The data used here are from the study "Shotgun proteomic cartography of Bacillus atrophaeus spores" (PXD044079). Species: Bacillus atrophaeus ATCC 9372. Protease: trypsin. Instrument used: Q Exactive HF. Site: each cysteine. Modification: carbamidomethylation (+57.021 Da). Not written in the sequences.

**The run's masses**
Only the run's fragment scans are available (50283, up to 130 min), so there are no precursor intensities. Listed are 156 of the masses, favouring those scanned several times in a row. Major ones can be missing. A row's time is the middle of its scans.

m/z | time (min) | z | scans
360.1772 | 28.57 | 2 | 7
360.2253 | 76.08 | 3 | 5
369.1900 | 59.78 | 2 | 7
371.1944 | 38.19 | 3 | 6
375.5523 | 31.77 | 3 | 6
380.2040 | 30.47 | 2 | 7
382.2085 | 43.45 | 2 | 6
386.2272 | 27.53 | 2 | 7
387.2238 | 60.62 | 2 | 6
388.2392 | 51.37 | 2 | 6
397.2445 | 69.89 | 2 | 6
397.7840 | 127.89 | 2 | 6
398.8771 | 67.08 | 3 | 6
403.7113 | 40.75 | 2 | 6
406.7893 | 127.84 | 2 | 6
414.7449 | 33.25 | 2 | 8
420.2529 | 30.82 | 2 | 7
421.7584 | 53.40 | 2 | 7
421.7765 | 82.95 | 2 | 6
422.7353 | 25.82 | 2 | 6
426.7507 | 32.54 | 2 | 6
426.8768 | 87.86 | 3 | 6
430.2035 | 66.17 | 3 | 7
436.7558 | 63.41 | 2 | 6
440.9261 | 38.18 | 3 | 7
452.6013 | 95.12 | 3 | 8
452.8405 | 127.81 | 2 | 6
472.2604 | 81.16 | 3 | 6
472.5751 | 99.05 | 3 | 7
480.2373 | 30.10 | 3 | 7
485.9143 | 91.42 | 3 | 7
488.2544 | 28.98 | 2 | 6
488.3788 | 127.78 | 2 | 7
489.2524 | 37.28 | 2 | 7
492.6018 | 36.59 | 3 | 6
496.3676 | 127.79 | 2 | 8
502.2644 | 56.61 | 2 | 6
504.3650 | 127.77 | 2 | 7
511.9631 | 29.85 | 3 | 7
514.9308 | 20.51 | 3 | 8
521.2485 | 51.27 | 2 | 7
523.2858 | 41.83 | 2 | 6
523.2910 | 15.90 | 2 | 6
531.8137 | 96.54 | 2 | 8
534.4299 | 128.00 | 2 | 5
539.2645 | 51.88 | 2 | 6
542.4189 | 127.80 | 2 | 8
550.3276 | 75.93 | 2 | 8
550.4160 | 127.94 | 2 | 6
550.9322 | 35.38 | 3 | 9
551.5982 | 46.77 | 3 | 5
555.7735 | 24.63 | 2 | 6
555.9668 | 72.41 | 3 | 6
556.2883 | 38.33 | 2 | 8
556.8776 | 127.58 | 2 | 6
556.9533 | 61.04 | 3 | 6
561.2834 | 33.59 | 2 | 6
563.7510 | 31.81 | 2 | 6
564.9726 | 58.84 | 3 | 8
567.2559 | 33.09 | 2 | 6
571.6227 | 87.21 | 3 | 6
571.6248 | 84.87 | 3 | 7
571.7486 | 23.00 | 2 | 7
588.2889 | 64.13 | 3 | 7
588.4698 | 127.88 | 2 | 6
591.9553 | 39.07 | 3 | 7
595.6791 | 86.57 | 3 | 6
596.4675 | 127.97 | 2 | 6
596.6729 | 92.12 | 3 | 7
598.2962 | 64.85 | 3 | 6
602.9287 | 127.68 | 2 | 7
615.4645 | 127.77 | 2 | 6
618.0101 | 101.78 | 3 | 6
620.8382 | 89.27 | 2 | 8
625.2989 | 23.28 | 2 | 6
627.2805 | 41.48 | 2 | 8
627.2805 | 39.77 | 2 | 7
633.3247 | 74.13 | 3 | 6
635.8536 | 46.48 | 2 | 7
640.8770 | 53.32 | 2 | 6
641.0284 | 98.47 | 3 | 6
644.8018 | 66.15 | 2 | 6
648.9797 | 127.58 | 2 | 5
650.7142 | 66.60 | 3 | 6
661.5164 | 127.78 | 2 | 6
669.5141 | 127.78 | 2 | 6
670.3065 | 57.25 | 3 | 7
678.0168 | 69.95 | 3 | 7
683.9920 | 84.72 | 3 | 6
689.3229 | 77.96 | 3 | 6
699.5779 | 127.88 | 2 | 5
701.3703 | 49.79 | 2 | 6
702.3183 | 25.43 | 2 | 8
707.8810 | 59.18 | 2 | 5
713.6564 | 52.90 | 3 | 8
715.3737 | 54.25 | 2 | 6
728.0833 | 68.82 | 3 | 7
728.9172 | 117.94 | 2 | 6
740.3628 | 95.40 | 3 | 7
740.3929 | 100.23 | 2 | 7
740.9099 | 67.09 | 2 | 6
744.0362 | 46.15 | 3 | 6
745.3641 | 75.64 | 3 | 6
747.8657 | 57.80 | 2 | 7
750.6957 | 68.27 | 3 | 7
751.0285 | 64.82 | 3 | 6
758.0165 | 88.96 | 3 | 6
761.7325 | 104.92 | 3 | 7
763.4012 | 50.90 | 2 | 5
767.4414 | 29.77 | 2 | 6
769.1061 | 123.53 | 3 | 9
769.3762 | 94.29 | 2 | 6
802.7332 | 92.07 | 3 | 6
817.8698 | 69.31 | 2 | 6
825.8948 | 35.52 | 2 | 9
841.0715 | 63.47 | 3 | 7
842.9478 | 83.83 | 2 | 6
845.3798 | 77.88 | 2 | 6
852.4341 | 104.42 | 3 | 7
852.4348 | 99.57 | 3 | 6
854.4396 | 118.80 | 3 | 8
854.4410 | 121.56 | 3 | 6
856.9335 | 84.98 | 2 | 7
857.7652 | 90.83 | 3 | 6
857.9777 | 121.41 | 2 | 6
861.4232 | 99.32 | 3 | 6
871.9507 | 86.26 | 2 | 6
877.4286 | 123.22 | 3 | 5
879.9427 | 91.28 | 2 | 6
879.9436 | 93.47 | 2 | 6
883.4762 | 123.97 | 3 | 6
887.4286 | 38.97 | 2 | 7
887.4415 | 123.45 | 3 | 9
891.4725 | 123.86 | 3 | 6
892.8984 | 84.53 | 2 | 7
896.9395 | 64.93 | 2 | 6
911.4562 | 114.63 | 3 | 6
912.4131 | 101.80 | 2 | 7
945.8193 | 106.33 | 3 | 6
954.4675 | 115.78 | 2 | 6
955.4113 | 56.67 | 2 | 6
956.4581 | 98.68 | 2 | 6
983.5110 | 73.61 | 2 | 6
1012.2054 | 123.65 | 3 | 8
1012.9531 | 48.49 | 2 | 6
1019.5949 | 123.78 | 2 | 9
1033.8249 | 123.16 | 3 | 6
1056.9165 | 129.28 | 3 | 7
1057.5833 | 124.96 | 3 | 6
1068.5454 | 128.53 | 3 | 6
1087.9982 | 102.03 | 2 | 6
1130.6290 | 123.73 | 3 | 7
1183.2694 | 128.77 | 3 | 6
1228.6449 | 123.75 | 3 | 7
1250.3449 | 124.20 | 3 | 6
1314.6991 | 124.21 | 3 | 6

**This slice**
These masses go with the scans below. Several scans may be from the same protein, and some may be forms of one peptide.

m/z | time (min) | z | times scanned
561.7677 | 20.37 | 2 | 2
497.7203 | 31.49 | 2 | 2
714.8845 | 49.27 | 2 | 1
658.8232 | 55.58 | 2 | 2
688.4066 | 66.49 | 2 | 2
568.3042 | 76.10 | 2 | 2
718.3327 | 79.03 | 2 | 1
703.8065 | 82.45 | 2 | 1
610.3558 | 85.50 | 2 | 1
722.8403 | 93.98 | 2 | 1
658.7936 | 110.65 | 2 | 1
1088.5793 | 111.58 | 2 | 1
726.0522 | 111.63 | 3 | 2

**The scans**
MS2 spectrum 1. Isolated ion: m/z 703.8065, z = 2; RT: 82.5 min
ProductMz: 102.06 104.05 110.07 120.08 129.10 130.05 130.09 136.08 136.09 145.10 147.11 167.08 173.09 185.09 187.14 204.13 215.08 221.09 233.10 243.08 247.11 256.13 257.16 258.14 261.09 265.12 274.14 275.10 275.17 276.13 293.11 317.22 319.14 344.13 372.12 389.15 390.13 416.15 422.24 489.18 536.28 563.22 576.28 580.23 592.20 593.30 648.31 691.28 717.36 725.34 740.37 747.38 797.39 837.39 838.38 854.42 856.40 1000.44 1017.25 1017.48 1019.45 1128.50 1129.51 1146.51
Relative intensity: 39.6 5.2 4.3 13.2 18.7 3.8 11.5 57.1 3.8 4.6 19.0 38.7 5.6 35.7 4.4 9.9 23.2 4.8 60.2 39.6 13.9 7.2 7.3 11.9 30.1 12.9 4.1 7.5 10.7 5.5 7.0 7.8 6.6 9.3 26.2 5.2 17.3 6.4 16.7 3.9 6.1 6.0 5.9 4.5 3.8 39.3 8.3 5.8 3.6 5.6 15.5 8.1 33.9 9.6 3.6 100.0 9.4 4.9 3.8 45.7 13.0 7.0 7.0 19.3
Peak assignments:
mz,ion
147.11,y_1
275.17,y_2
422.24,y_3
536.28,y_4
593.30,y_5
740.37,y_6
797.39,y_7
854.42,y_8
1017.48,y_9
1146.51,y_10
261.09,b_2
390.13,b_3
129.10,y_1-H2O
130.09,y_1-NH3
257.16,y_2-H2O
258.14,y_2-NH3
576.28,y_5-NH3
837.39,y_8-NH3
1000.44,y_9-NH3
1128.50,y_10-H2O
243.08,b_2-H2O
372.12,b_3-H2O
592.20,b_5-H2O
102.06,a_1
233.10,a_2
221.09,internal-YG
265.12,internal-EY-CO
275.10,internal-EY-H2O
276.13,internal-FQ
293.11,internal-EY
319.14,internal-FGN
104.05,imm(M)
120.08,imm(F)
136.08,imm(Y)
1129.51,y_10-H2O isotope
Peptide: EMEYGGFGNFQK
Reliability: almost certain, 99%
Other contenders: -
Protein: YugK (BATR1942_13525, A0ABM5M0D3)

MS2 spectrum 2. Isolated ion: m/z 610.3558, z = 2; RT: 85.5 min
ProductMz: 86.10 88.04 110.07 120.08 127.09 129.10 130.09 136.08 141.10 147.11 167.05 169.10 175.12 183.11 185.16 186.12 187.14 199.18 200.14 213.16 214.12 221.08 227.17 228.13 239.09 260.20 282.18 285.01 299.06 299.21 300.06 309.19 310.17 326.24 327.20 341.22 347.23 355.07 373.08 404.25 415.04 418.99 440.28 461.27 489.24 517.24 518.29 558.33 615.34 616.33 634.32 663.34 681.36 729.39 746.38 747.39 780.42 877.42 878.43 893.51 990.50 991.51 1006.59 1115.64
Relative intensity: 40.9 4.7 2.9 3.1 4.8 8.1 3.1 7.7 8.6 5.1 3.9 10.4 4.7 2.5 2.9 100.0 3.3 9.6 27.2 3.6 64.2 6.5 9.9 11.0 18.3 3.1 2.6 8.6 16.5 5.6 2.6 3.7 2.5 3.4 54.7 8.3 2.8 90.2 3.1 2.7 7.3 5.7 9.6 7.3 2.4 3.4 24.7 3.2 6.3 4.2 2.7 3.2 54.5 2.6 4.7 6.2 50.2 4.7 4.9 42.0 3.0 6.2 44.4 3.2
Peak assignments:
mz,ion
147.11,y_1
260.20,y_2
347.23,y_3
404.25,y_4
461.27,y_5
518.29,y_6
681.36,y_7
780.42,y_8
893.51,y_9
1006.59,y_10
214.12,b_2
327.20,b_3
440.28,b_4
129.10,y_1-H2O
130.09,y_1-NH3
663.34,y_7-H2O
309.19,b_3-H2O
310.17,b_3-NH3
186.12,a_2
299.21,a_3
185.16,internal-VL-CO
199.18,internal-LL-CO
213.16,internal-VL
227.17,internal-LL
326.24,internal-VLL
86.10,imm(L/I)
136.08,imm(Y)
Peptide: NVLLVYGGGSIK
Reliability: almost certain, 99%
Other contenders: -
Protein: YugK (BATR1942_13525, A0ABM5M0D3)
Probable co-eluting peptide: NILMMGPTGVGK [z=2] - b_2 228.13, b_3 341.22, y_6 558.33, y_7 615.34, y_8 746.38, y_9 877.42, y_10 990.50

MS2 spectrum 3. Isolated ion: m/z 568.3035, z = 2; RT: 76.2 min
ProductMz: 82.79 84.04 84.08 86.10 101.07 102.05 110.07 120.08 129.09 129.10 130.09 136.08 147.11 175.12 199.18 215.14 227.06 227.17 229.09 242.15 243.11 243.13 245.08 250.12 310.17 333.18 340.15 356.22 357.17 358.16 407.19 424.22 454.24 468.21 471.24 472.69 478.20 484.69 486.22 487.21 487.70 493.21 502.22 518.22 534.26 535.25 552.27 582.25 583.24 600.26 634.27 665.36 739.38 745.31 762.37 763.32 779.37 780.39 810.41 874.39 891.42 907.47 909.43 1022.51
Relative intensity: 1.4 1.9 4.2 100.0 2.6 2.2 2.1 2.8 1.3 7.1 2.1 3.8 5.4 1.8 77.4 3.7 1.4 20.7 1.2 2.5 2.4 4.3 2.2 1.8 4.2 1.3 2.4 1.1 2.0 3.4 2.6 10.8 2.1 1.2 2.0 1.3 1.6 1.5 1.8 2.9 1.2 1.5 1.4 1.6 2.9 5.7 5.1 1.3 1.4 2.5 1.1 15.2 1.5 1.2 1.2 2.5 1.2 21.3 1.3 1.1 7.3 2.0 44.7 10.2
Peak assignments:
mz,ion
147.11,y_1
310.17,y_2
424.22,y_3
552.27,y_4
665.36,y_5
333.18,y_5 2+
780.39,y_6
909.43,y_7
1022.51,y_8
227.17,b_2
356.22,b_3
129.10,y_1-H2O
130.09,y_1-NH3
407.19,y_3-NH3
534.26,y_4-H2O
535.25,y_4-NH3
762.37,y_6-H2O
891.42,y_7-H2O
199.18,a_2
215.14,internal-LE-CO
227.06,internal-ED-H2O
242.15,internal-LQ
243.11,internal-QN
243.13,internal-LE
245.08,internal-ED
340.15,internal-LED-H2O
357.17,internal-DLQ
358.16,internal-LED
84.04,imm(E-H2O)
84.08,imm(K-NH3)
86.10,imm(L/I)
101.07,imm(Q)
102.05,imm(E)
136.08,imm(Y)
Peptide: LLEDLQNYK
Reliability: almost certain, 99%
Other contenders: -
Protein: YugK (BATR1942_13525, A0ABM5M0D3)

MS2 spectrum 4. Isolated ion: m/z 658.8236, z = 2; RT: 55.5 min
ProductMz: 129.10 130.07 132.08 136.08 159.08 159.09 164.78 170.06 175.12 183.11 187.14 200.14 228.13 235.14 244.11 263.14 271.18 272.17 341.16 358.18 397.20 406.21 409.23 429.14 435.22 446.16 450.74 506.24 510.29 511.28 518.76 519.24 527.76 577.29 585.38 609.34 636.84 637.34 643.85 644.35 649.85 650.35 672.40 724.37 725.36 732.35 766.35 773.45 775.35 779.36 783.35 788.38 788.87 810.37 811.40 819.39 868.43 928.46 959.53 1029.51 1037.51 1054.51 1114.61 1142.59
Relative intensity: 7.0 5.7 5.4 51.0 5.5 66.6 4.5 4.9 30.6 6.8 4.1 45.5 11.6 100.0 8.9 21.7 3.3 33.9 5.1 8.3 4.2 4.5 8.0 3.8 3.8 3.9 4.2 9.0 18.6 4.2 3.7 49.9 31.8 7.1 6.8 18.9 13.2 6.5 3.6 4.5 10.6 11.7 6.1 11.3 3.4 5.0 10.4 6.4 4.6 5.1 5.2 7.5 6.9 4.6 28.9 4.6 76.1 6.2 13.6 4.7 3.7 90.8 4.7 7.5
Peak assignments:
mz,ion
175.12,y_1
272.17,y_2
409.23,y_3
609.34,y_5
724.37,y_6
811.40,y_7
406.21,y_7 2+
868.43,y_8
1054.51,y_9
527.76,y_9 2+
577.29,y_10 2+
263.14,b_2
506.24,b_4
397.20,y_7-H2O 2+
518.76,y_9-H2O 2+
519.24,y_9-NH3 2+
235.14,a_2
244.11,internal-WG
446.16,internal-WGSD
136.08,imm(Y)
159.09,imm(W)
Peptide: YVWGSDVTHPR
Reliability: almost certain, 99%
Other contenders: -
Protein: YugK (BATR1942_13525, A0ABM5M0D3)
Probable co-eluting peptide: SGGRWTSPVTIR [z=2] - b_4 358.18, y_6 672.40, y_7 773.45, b_9 928.46, y_8 959.53, b_10 1029.51

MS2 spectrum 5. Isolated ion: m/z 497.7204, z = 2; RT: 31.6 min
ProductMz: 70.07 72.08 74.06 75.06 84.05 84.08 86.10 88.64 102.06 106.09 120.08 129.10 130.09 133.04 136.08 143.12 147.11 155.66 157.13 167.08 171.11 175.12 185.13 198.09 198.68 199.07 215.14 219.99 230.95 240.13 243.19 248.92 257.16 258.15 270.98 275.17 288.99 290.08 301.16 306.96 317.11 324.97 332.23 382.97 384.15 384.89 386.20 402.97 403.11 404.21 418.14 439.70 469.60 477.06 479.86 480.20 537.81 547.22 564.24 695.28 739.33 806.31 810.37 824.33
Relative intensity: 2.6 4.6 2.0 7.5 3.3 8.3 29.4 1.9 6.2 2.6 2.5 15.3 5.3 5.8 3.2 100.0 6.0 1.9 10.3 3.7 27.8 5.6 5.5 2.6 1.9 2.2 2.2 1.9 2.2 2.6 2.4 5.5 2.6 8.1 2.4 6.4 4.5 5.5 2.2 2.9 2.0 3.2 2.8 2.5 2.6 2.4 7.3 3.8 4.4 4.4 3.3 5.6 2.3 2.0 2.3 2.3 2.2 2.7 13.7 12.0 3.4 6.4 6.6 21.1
Peak assignments:
mz,ion
147.11,y_1
275.17,y_2
404.21,y_3
564.24,y_4
695.28,y_5
824.33,y_6
171.11,b_2
129.10,y_1-H2O
130.09,y_1-NH3
257.16,y_2-H2O
258.15,y_2-NH3
386.20,y_3-H2O
547.22,y_4-NH3
806.31,y_6-H2O
143.12,a_2
290.08,internal-CE
418.14,internal-CEQ
84.05,imm(E-H2O)
84.08,imm(K-NH3)
86.10,imm(L/I)
102.06,imm(E)
133.04,imm(C(cam))
Peptide: GIEMCEQK
Reliability: almost certain, 99%
Other contenders: -
Protein: YugK (BATR1942_13525, A0ABM5M0D3)

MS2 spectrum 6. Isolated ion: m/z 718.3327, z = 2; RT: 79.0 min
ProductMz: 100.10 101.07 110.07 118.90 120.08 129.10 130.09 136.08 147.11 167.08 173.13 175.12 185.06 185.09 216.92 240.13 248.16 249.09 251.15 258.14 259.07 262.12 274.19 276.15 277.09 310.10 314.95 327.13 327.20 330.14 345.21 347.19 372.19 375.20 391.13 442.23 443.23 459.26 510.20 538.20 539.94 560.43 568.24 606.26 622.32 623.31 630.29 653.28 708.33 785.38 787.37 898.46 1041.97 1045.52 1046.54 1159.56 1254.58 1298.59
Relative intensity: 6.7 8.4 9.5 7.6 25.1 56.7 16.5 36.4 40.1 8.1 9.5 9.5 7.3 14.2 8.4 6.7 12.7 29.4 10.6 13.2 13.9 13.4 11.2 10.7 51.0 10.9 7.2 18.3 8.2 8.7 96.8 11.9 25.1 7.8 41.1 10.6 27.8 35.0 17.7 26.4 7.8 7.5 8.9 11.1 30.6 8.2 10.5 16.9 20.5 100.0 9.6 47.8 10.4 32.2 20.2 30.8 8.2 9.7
Peak assignments:
mz,ion
147.11,y_1
248.16,y_2
345.21,y_3
459.26,y_4
622.32,y_5
785.38,y_6
898.46,y_7
1045.52,y_8
1159.56,y_9
277.09,b_2
391.13,b_3
538.20,b_4
129.10,y_1-H2O
130.09,y_1-NH3
327.20,y_3-H2O
442.23,y_4-NH3
259.07,b_2-H2O
327.13,b_3-CH4SO
249.09,a_2
262.12,internal-NF
375.20,internal-NFI
120.08,imm(F)
136.08,imm(Y)
Peptide: M[Oxidation]ENFIYYNPTK
Reliability: almost certain, 99%
Other contenders: -
Protein: YugK (BATR1942_13525, A0ABM5M0D3)

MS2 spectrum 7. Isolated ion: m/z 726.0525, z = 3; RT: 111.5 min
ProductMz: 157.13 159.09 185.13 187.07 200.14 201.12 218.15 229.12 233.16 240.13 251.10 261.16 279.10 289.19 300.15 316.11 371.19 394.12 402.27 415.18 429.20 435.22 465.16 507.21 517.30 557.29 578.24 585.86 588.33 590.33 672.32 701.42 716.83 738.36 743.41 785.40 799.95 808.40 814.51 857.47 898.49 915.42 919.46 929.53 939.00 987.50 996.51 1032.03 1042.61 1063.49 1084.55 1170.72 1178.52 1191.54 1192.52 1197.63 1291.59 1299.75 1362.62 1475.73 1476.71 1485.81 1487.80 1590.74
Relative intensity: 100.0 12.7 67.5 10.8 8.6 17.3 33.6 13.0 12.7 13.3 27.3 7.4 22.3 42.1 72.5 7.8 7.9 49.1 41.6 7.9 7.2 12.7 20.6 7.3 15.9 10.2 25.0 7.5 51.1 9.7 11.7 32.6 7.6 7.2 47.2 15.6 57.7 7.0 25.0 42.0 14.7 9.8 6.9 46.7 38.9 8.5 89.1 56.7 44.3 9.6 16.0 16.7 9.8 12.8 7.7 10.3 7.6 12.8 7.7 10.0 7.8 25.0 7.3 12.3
Peak assignments:
mz,ion
218.15,y_2
289.19,y_3
402.27,y_4
517.30,y_5
588.33,y_6
701.42,y_7
814.51,y_8
929.53,y_9
1042.61,y_10
1170.72,y_11
585.86,y_11 2+
1299.75,y_12
1485.81,y_14
743.41,y_14 2+
799.95,y_15 2+
857.47,y_16 2+
939.00,y_17 2+
996.51,y_18 2+
1032.03,y_19 2+
185.13,b_2
300.15,b_3
578.24,b_5
1475.73,b_13
738.36,b_13 2+
200.14,y_2-H2O
201.12,y_2-NH3
987.50,y_18-H2O 2+
157.13,a_2
187.07,internal-AD
229.12,internal-DI
251.10,internal-DY-CO
279.10,internal-DY
316.11,internal-GEE
371.19,internal-ADIA
394.12,internal-DYD
415.18,internal-DIGE
429.20,internal-IGEE
465.16,internal-ADYD
507.21,internal-DYDI
Peptide: LADYDIGEEKLDLIADIAAK
Reliability: almost certain, 99%
Other contenders: -
Protein: YugK (BATR1942_13525, A0ABM5M0D3)

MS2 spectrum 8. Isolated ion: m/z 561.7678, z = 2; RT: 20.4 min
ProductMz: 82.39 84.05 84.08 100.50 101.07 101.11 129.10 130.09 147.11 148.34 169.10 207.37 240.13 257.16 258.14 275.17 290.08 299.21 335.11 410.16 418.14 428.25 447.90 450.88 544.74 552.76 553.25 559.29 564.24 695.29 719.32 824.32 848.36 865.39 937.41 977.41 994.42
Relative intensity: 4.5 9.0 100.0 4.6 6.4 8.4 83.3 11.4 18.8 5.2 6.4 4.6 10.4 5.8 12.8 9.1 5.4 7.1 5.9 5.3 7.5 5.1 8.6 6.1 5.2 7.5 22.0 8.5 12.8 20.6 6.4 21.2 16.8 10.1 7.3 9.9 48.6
Compared with scan 5, this peptide measures about 128.09 Da heavier. Shared peaks include that scan's y_1, y_2, y_4, y_5 and y_6. Shifted by that mass: scan 5's b_2 to 299.21 (b_3 here).
Peak assignments:
mz,ion
147.11,y_1
275.17,y_2
564.24,y_4
695.29,y_5
824.32,y_6
937.41,y_7
994.42,y_8
299.21,b_3
428.25,b_4
559.29,b_5
719.32,b_6
848.36,b_7
129.10,y_1-H2O
130.09,y_1-NH3
257.16,y_2-H2O
258.14,y_2-NH3
977.41,y_8-NH3
169.10,b_2-NH3
101.11,a_1
552.76,precursor-H2O 2+
553.25,precursor-NH3 2+
290.08,internal-CE
84.05,imm(E-H2O)
84.08,imm(K-NH3)
101.07,imm(Q)
Peptide: KGIEMCEQK
Reliability: almost certain, 99%
Other contenders: -
Protein: YugK (BATR1942_13525, A0ABM5M0D3)

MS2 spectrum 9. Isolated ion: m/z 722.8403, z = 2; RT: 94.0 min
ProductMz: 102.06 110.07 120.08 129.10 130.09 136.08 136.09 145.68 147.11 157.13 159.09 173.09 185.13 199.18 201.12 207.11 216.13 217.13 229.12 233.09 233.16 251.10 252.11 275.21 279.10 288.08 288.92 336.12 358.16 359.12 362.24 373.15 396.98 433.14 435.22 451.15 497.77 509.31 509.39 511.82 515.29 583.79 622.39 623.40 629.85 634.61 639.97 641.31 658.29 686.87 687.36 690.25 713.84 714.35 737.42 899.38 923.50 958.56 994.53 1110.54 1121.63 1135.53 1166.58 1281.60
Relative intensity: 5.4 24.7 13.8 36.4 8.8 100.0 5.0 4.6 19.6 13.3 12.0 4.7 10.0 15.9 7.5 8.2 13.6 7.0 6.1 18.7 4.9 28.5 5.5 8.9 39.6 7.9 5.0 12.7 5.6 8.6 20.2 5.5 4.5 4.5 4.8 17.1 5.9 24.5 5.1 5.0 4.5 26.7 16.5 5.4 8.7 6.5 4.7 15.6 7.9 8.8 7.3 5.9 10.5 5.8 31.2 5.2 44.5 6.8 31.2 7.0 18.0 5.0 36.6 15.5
Peak assignments:
mz,ion
147.11,y_1
275.21,y_2
362.24,y_3
509.31,y_4
622.39,y_5
737.42,y_6
923.50,y_7
994.53,y_8
497.77,y_8 2+
1166.58,y_10
583.79,y_10 2+
1281.60,y_11
641.31,y_11 2+
279.10,b_2
336.12,b_3
451.15,b_4
129.10,y_1-H2O
130.09,y_1-NH3
433.14,b_4-H2O
690.25,b_6-H2O
251.10,a_2
713.84,precursor-H2O 2+
201.12,internal-DI-CO
216.13,internal-SK
229.12,internal-DI
288.08,internal-DGD
359.12,internal-DGDA
373.15,internal-DAW
120.08,imm(F)
136.08,imm(Y)
159.09,imm(W)
Peptide: YDGDAWDIFSKK
Reliability: almost certain, 99%
Other contenders: -
Protein: YugK (BATR1942_13525, A0ABM5M0D3)

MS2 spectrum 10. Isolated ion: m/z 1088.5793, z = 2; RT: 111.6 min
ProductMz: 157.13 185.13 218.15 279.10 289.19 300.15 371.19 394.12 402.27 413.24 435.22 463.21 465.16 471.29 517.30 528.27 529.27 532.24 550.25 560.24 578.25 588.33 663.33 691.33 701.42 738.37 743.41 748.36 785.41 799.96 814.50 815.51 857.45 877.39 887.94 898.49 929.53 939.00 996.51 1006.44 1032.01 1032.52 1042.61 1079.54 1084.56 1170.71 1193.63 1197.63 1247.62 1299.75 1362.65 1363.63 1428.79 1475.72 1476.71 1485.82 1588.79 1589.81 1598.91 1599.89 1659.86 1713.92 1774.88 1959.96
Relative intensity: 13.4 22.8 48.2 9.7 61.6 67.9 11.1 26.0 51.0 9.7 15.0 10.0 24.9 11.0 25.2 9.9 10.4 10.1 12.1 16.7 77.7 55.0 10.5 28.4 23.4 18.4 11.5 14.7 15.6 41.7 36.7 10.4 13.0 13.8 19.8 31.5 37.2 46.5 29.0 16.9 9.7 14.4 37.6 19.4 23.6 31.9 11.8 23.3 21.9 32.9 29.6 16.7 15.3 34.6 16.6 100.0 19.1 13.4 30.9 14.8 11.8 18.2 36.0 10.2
Same neutral mass as scan 7, at another charge and at about the same time. Shared peaks include scan 7's y_12, y_14, y_14 2+, y_15 2+, y_16 2+, y_17 2+, y_18 2+ and y_19 2+.
Peak assignments:
mz,ion
218.15,y_2
289.19,y_3
402.27,y_4
517.30,y_5
588.33,y_6
701.42,y_7
814.50,y_8
929.53,y_9
1042.61,y_10
1170.71,y_11
1299.75,y_12
1428.79,y_13
1485.82,y_14
743.41,y_14 2+
1598.91,y_15
799.96,y_15 2+
1713.92,y_16
857.45,y_16 2+
939.00,y_17 2+
996.51,y_18 2+
1032.01,y_19 2+
185.13,b_2
300.15,b_3
463.21,b_4
578.25,b_5
691.33,b_6
748.36,b_7
877.39,b_8
1006.44,b_9
1247.62,b_11
1362.65,b_12
1475.72,b_13
738.37,b_13 2+
1588.79,b_14
1659.86,b_15
1774.88,b_16
887.94,b_16 2+
560.24,b_5-H2O
157.13,a_2
435.22,a_4
550.25,a_5
663.33,a_6
279.10,internal-DY
371.19,internal-ADIA
394.12,internal-DYD
413.24,internal-DLIA
465.16,internal-ADYD
1032.52,y_19 2+ isotope
Peptide: LADYDIGEEKLDLIADIAAK
Reliability: highly likely, 90%
Other contenders: -
Protein: YugK (BATR1942_13525, A0ABM5M0D3)

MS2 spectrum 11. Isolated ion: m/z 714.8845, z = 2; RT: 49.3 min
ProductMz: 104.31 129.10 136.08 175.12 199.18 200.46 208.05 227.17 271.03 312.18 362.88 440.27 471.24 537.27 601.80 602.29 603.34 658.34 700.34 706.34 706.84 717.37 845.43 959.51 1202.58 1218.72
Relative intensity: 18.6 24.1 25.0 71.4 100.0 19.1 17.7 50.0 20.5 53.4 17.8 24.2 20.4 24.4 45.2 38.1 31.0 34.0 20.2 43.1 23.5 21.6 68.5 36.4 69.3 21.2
Against scan 3, the neutral mass is about 293.16 Da heavier. Recurring here: scan 3's b_2. Shifted by that mass: that scan's y_1 to 440.27 (y_3 here), y_2 to 603.34 (y_4 here), y_3 to 717.37 (y_5 here), y_4 to 845.43 (y_6 here), y_7 to 1202.58 (y_9 here).
Peak assignments:
mz,ion
175.12,y_1
312.18,y_2
440.27,y_3
603.34,y_4
717.37,y_5
845.43,y_6
537.27,y_8 2+
1202.58,y_9
601.80,y_9 2+
658.34,y_10 2+
227.17,b_2
471.24,b_4
700.34,y_5-NH3
199.18,a_2
136.08,imm(Y)
Peptide: LLEDLQNYKHR
Reliability: almost certain, 99%
Other contenders: -
Protein: YugK (BATR1942_13525, A0ABM5M0D3)

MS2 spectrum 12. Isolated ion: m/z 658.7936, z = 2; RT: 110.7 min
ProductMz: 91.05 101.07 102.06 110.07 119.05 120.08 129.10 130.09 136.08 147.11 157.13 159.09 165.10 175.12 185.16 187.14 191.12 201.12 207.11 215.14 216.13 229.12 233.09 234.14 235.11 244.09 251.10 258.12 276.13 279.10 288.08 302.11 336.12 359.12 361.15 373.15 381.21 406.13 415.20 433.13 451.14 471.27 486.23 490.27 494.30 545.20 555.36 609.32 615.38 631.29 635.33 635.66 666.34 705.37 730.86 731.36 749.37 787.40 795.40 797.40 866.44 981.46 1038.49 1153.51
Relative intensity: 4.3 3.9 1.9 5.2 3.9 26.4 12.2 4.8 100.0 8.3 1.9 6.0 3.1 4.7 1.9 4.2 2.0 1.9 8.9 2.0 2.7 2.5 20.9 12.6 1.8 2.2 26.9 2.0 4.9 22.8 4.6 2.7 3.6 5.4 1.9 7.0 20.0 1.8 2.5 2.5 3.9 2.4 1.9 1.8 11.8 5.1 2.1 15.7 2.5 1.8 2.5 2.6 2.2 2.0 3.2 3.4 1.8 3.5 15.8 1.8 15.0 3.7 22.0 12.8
Compared with scan 9, this peptide measures about 128.09 Da lighter. The peaks in common include that scan's b_2, b_3, b_4 and y_1. Moved by the same mass: that scan's y_3 to 234.14 (y_2 here), y_4 to 381.21 (y_3 here), y_5 to 494.30 (y_4 here), y_6 to 609.32 (y_5 here), y_7 to 795.40 (y_6 here).
Peak assignments:
mz,ion
147.11,y_1
234.14,y_2
381.21,y_3
494.30,y_4
609.32,y_5
795.40,y_6
866.44,y_7
981.46,y_8
1038.49,y_9
1153.51,y_10
279.10,b_2
336.12,b_3
451.14,b_4
129.10,y_1-H2O
130.09,y_1-NH3
216.13,y_2-H2O
433.13,b_4-H2O
251.10,a_2
201.12,internal-DI-CO
207.11,internal-FS-CO
229.12,internal-DI
235.11,internal-FS
244.09,internal-GDA
258.12,internal-AW
288.08,internal-DGD
302.11,internal-WD
359.12,internal-DGDA
373.15,internal-DAW
415.20,internal-WDI
486.23,internal-AWDI
120.08,imm(F)
136.08,imm(Y)
159.09,imm(W)
Peptide: YDGDAWDIFSK
Reliability: almost certain, 99%
Other contenders: -
Protein: YugK (BATR1942_13525, A0ABM5M0D3)

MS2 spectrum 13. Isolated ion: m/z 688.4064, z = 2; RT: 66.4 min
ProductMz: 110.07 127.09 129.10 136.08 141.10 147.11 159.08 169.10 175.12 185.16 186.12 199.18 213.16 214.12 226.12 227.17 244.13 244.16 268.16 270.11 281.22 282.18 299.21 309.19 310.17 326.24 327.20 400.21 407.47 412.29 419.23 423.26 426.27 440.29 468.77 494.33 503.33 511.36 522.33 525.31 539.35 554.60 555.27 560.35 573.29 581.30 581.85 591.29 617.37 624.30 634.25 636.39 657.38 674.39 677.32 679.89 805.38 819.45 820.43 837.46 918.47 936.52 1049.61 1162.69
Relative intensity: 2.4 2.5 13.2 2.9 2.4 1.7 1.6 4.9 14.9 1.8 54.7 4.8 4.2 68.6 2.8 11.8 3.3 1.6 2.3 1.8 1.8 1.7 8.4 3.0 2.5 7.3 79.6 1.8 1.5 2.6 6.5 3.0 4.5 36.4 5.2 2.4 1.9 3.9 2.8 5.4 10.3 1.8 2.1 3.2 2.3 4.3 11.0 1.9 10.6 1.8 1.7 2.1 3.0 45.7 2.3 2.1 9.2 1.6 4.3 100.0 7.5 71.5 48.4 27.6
Against scan 2, this peptide measures about 156.10 Da heavier. Recurring here: scan 2's b_2, b_3 and b_4. Moved by the same mass: that scan's y_3 to 503.33 (y_4 here), y_4 to 560.35 (y_5 here), y_5 to 617.37 (y_6 here), y_6 to 674.39 (y_7 here), y_7 to 837.46 (y_8 here).
Peak assignments:
mz,ion
175.12,y_1
503.33,y_4
560.35,y_5
617.37,y_6
309.19,y_6 2+
674.39,y_7
837.46,y_8
419.23,y_8 2+
936.52,y_9
468.77,y_9 2+
1049.61,y_10
525.31,y_10 2+
1162.69,y_11
581.85,y_11 2+
214.12,b_2
327.20,b_3
440.29,b_4
539.35,b_5
820.43,y_8-NH3
310.17,b_3-NH3
423.26,b_4-NH3
522.33,b_5-NH3
186.12,a_2
299.21,a_3
511.36,a_5
679.89,precursor-NH3 2+
185.16,internal-VL-CO
199.18,internal-LL-CO
213.16,internal-VL
227.17,internal-LL
326.24,internal-VLL
136.08,imm(Y)
Peptide: NVLLVYGGGSIKR
Reliability: almost certain, 99%
Other contenders: -
Protein: YugK (BATR1942_13525, A0ABM5M0D3)
Probable co-eluting peptide: TDDKIQELMER [z=2] - b_5 573.29, y_5 677.32, y_6 805.38, y_7 918.47

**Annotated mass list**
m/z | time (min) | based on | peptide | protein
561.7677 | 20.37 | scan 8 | KGIEMCEQK | YugK (A0ABM5M0D3)
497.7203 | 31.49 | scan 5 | GIEMCEQK | YugK (A0ABM5M0D3)
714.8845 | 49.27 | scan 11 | LLEDLQNYKHR | YugK (A0ABM5M0D3)
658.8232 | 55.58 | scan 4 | YVWGSDVTHPR | YugK (A0ABM5M0D3)
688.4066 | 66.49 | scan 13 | NVLLVYGGGSIKR | YugK (A0ABM5M0D3)
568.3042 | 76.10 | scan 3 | LLEDLQNYK | YugK (A0ABM5M0D3)
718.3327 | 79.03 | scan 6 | M[Oxidation]ENFIYYNPTK | YugK (A0ABM5M0D3)
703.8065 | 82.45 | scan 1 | EMEYGGFGNFQK | YugK (A0ABM5M0D3)
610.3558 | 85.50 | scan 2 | NVLLVYGGGSIK | YugK (A0ABM5M0D3)
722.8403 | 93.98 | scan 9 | YDGDAWDIFSKK | YugK (A0ABM5M0D3)
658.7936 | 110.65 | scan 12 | YDGDAWDIFSK | YugK (A0ABM5M0D3)
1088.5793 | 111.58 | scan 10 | LADYDIGEEKLDLIADIAAK | YugK (A0ABM5M0D3)
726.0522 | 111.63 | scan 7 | LADYDIGEEKLDLIADIAAK | YugK (A0ABM5M0D3)

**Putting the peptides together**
- Scans 1, 2, 3, 4, 5, 6, 7, 8, 9, 10, 11, 12 and 13: 12 peptides of YugK (BATR1942_13525, A0ABM5M0D3). These scans cover residues 1-11, 32-44, 79-87, 113-124, 161-171, 231-241 and 345-376 of its 390 residues.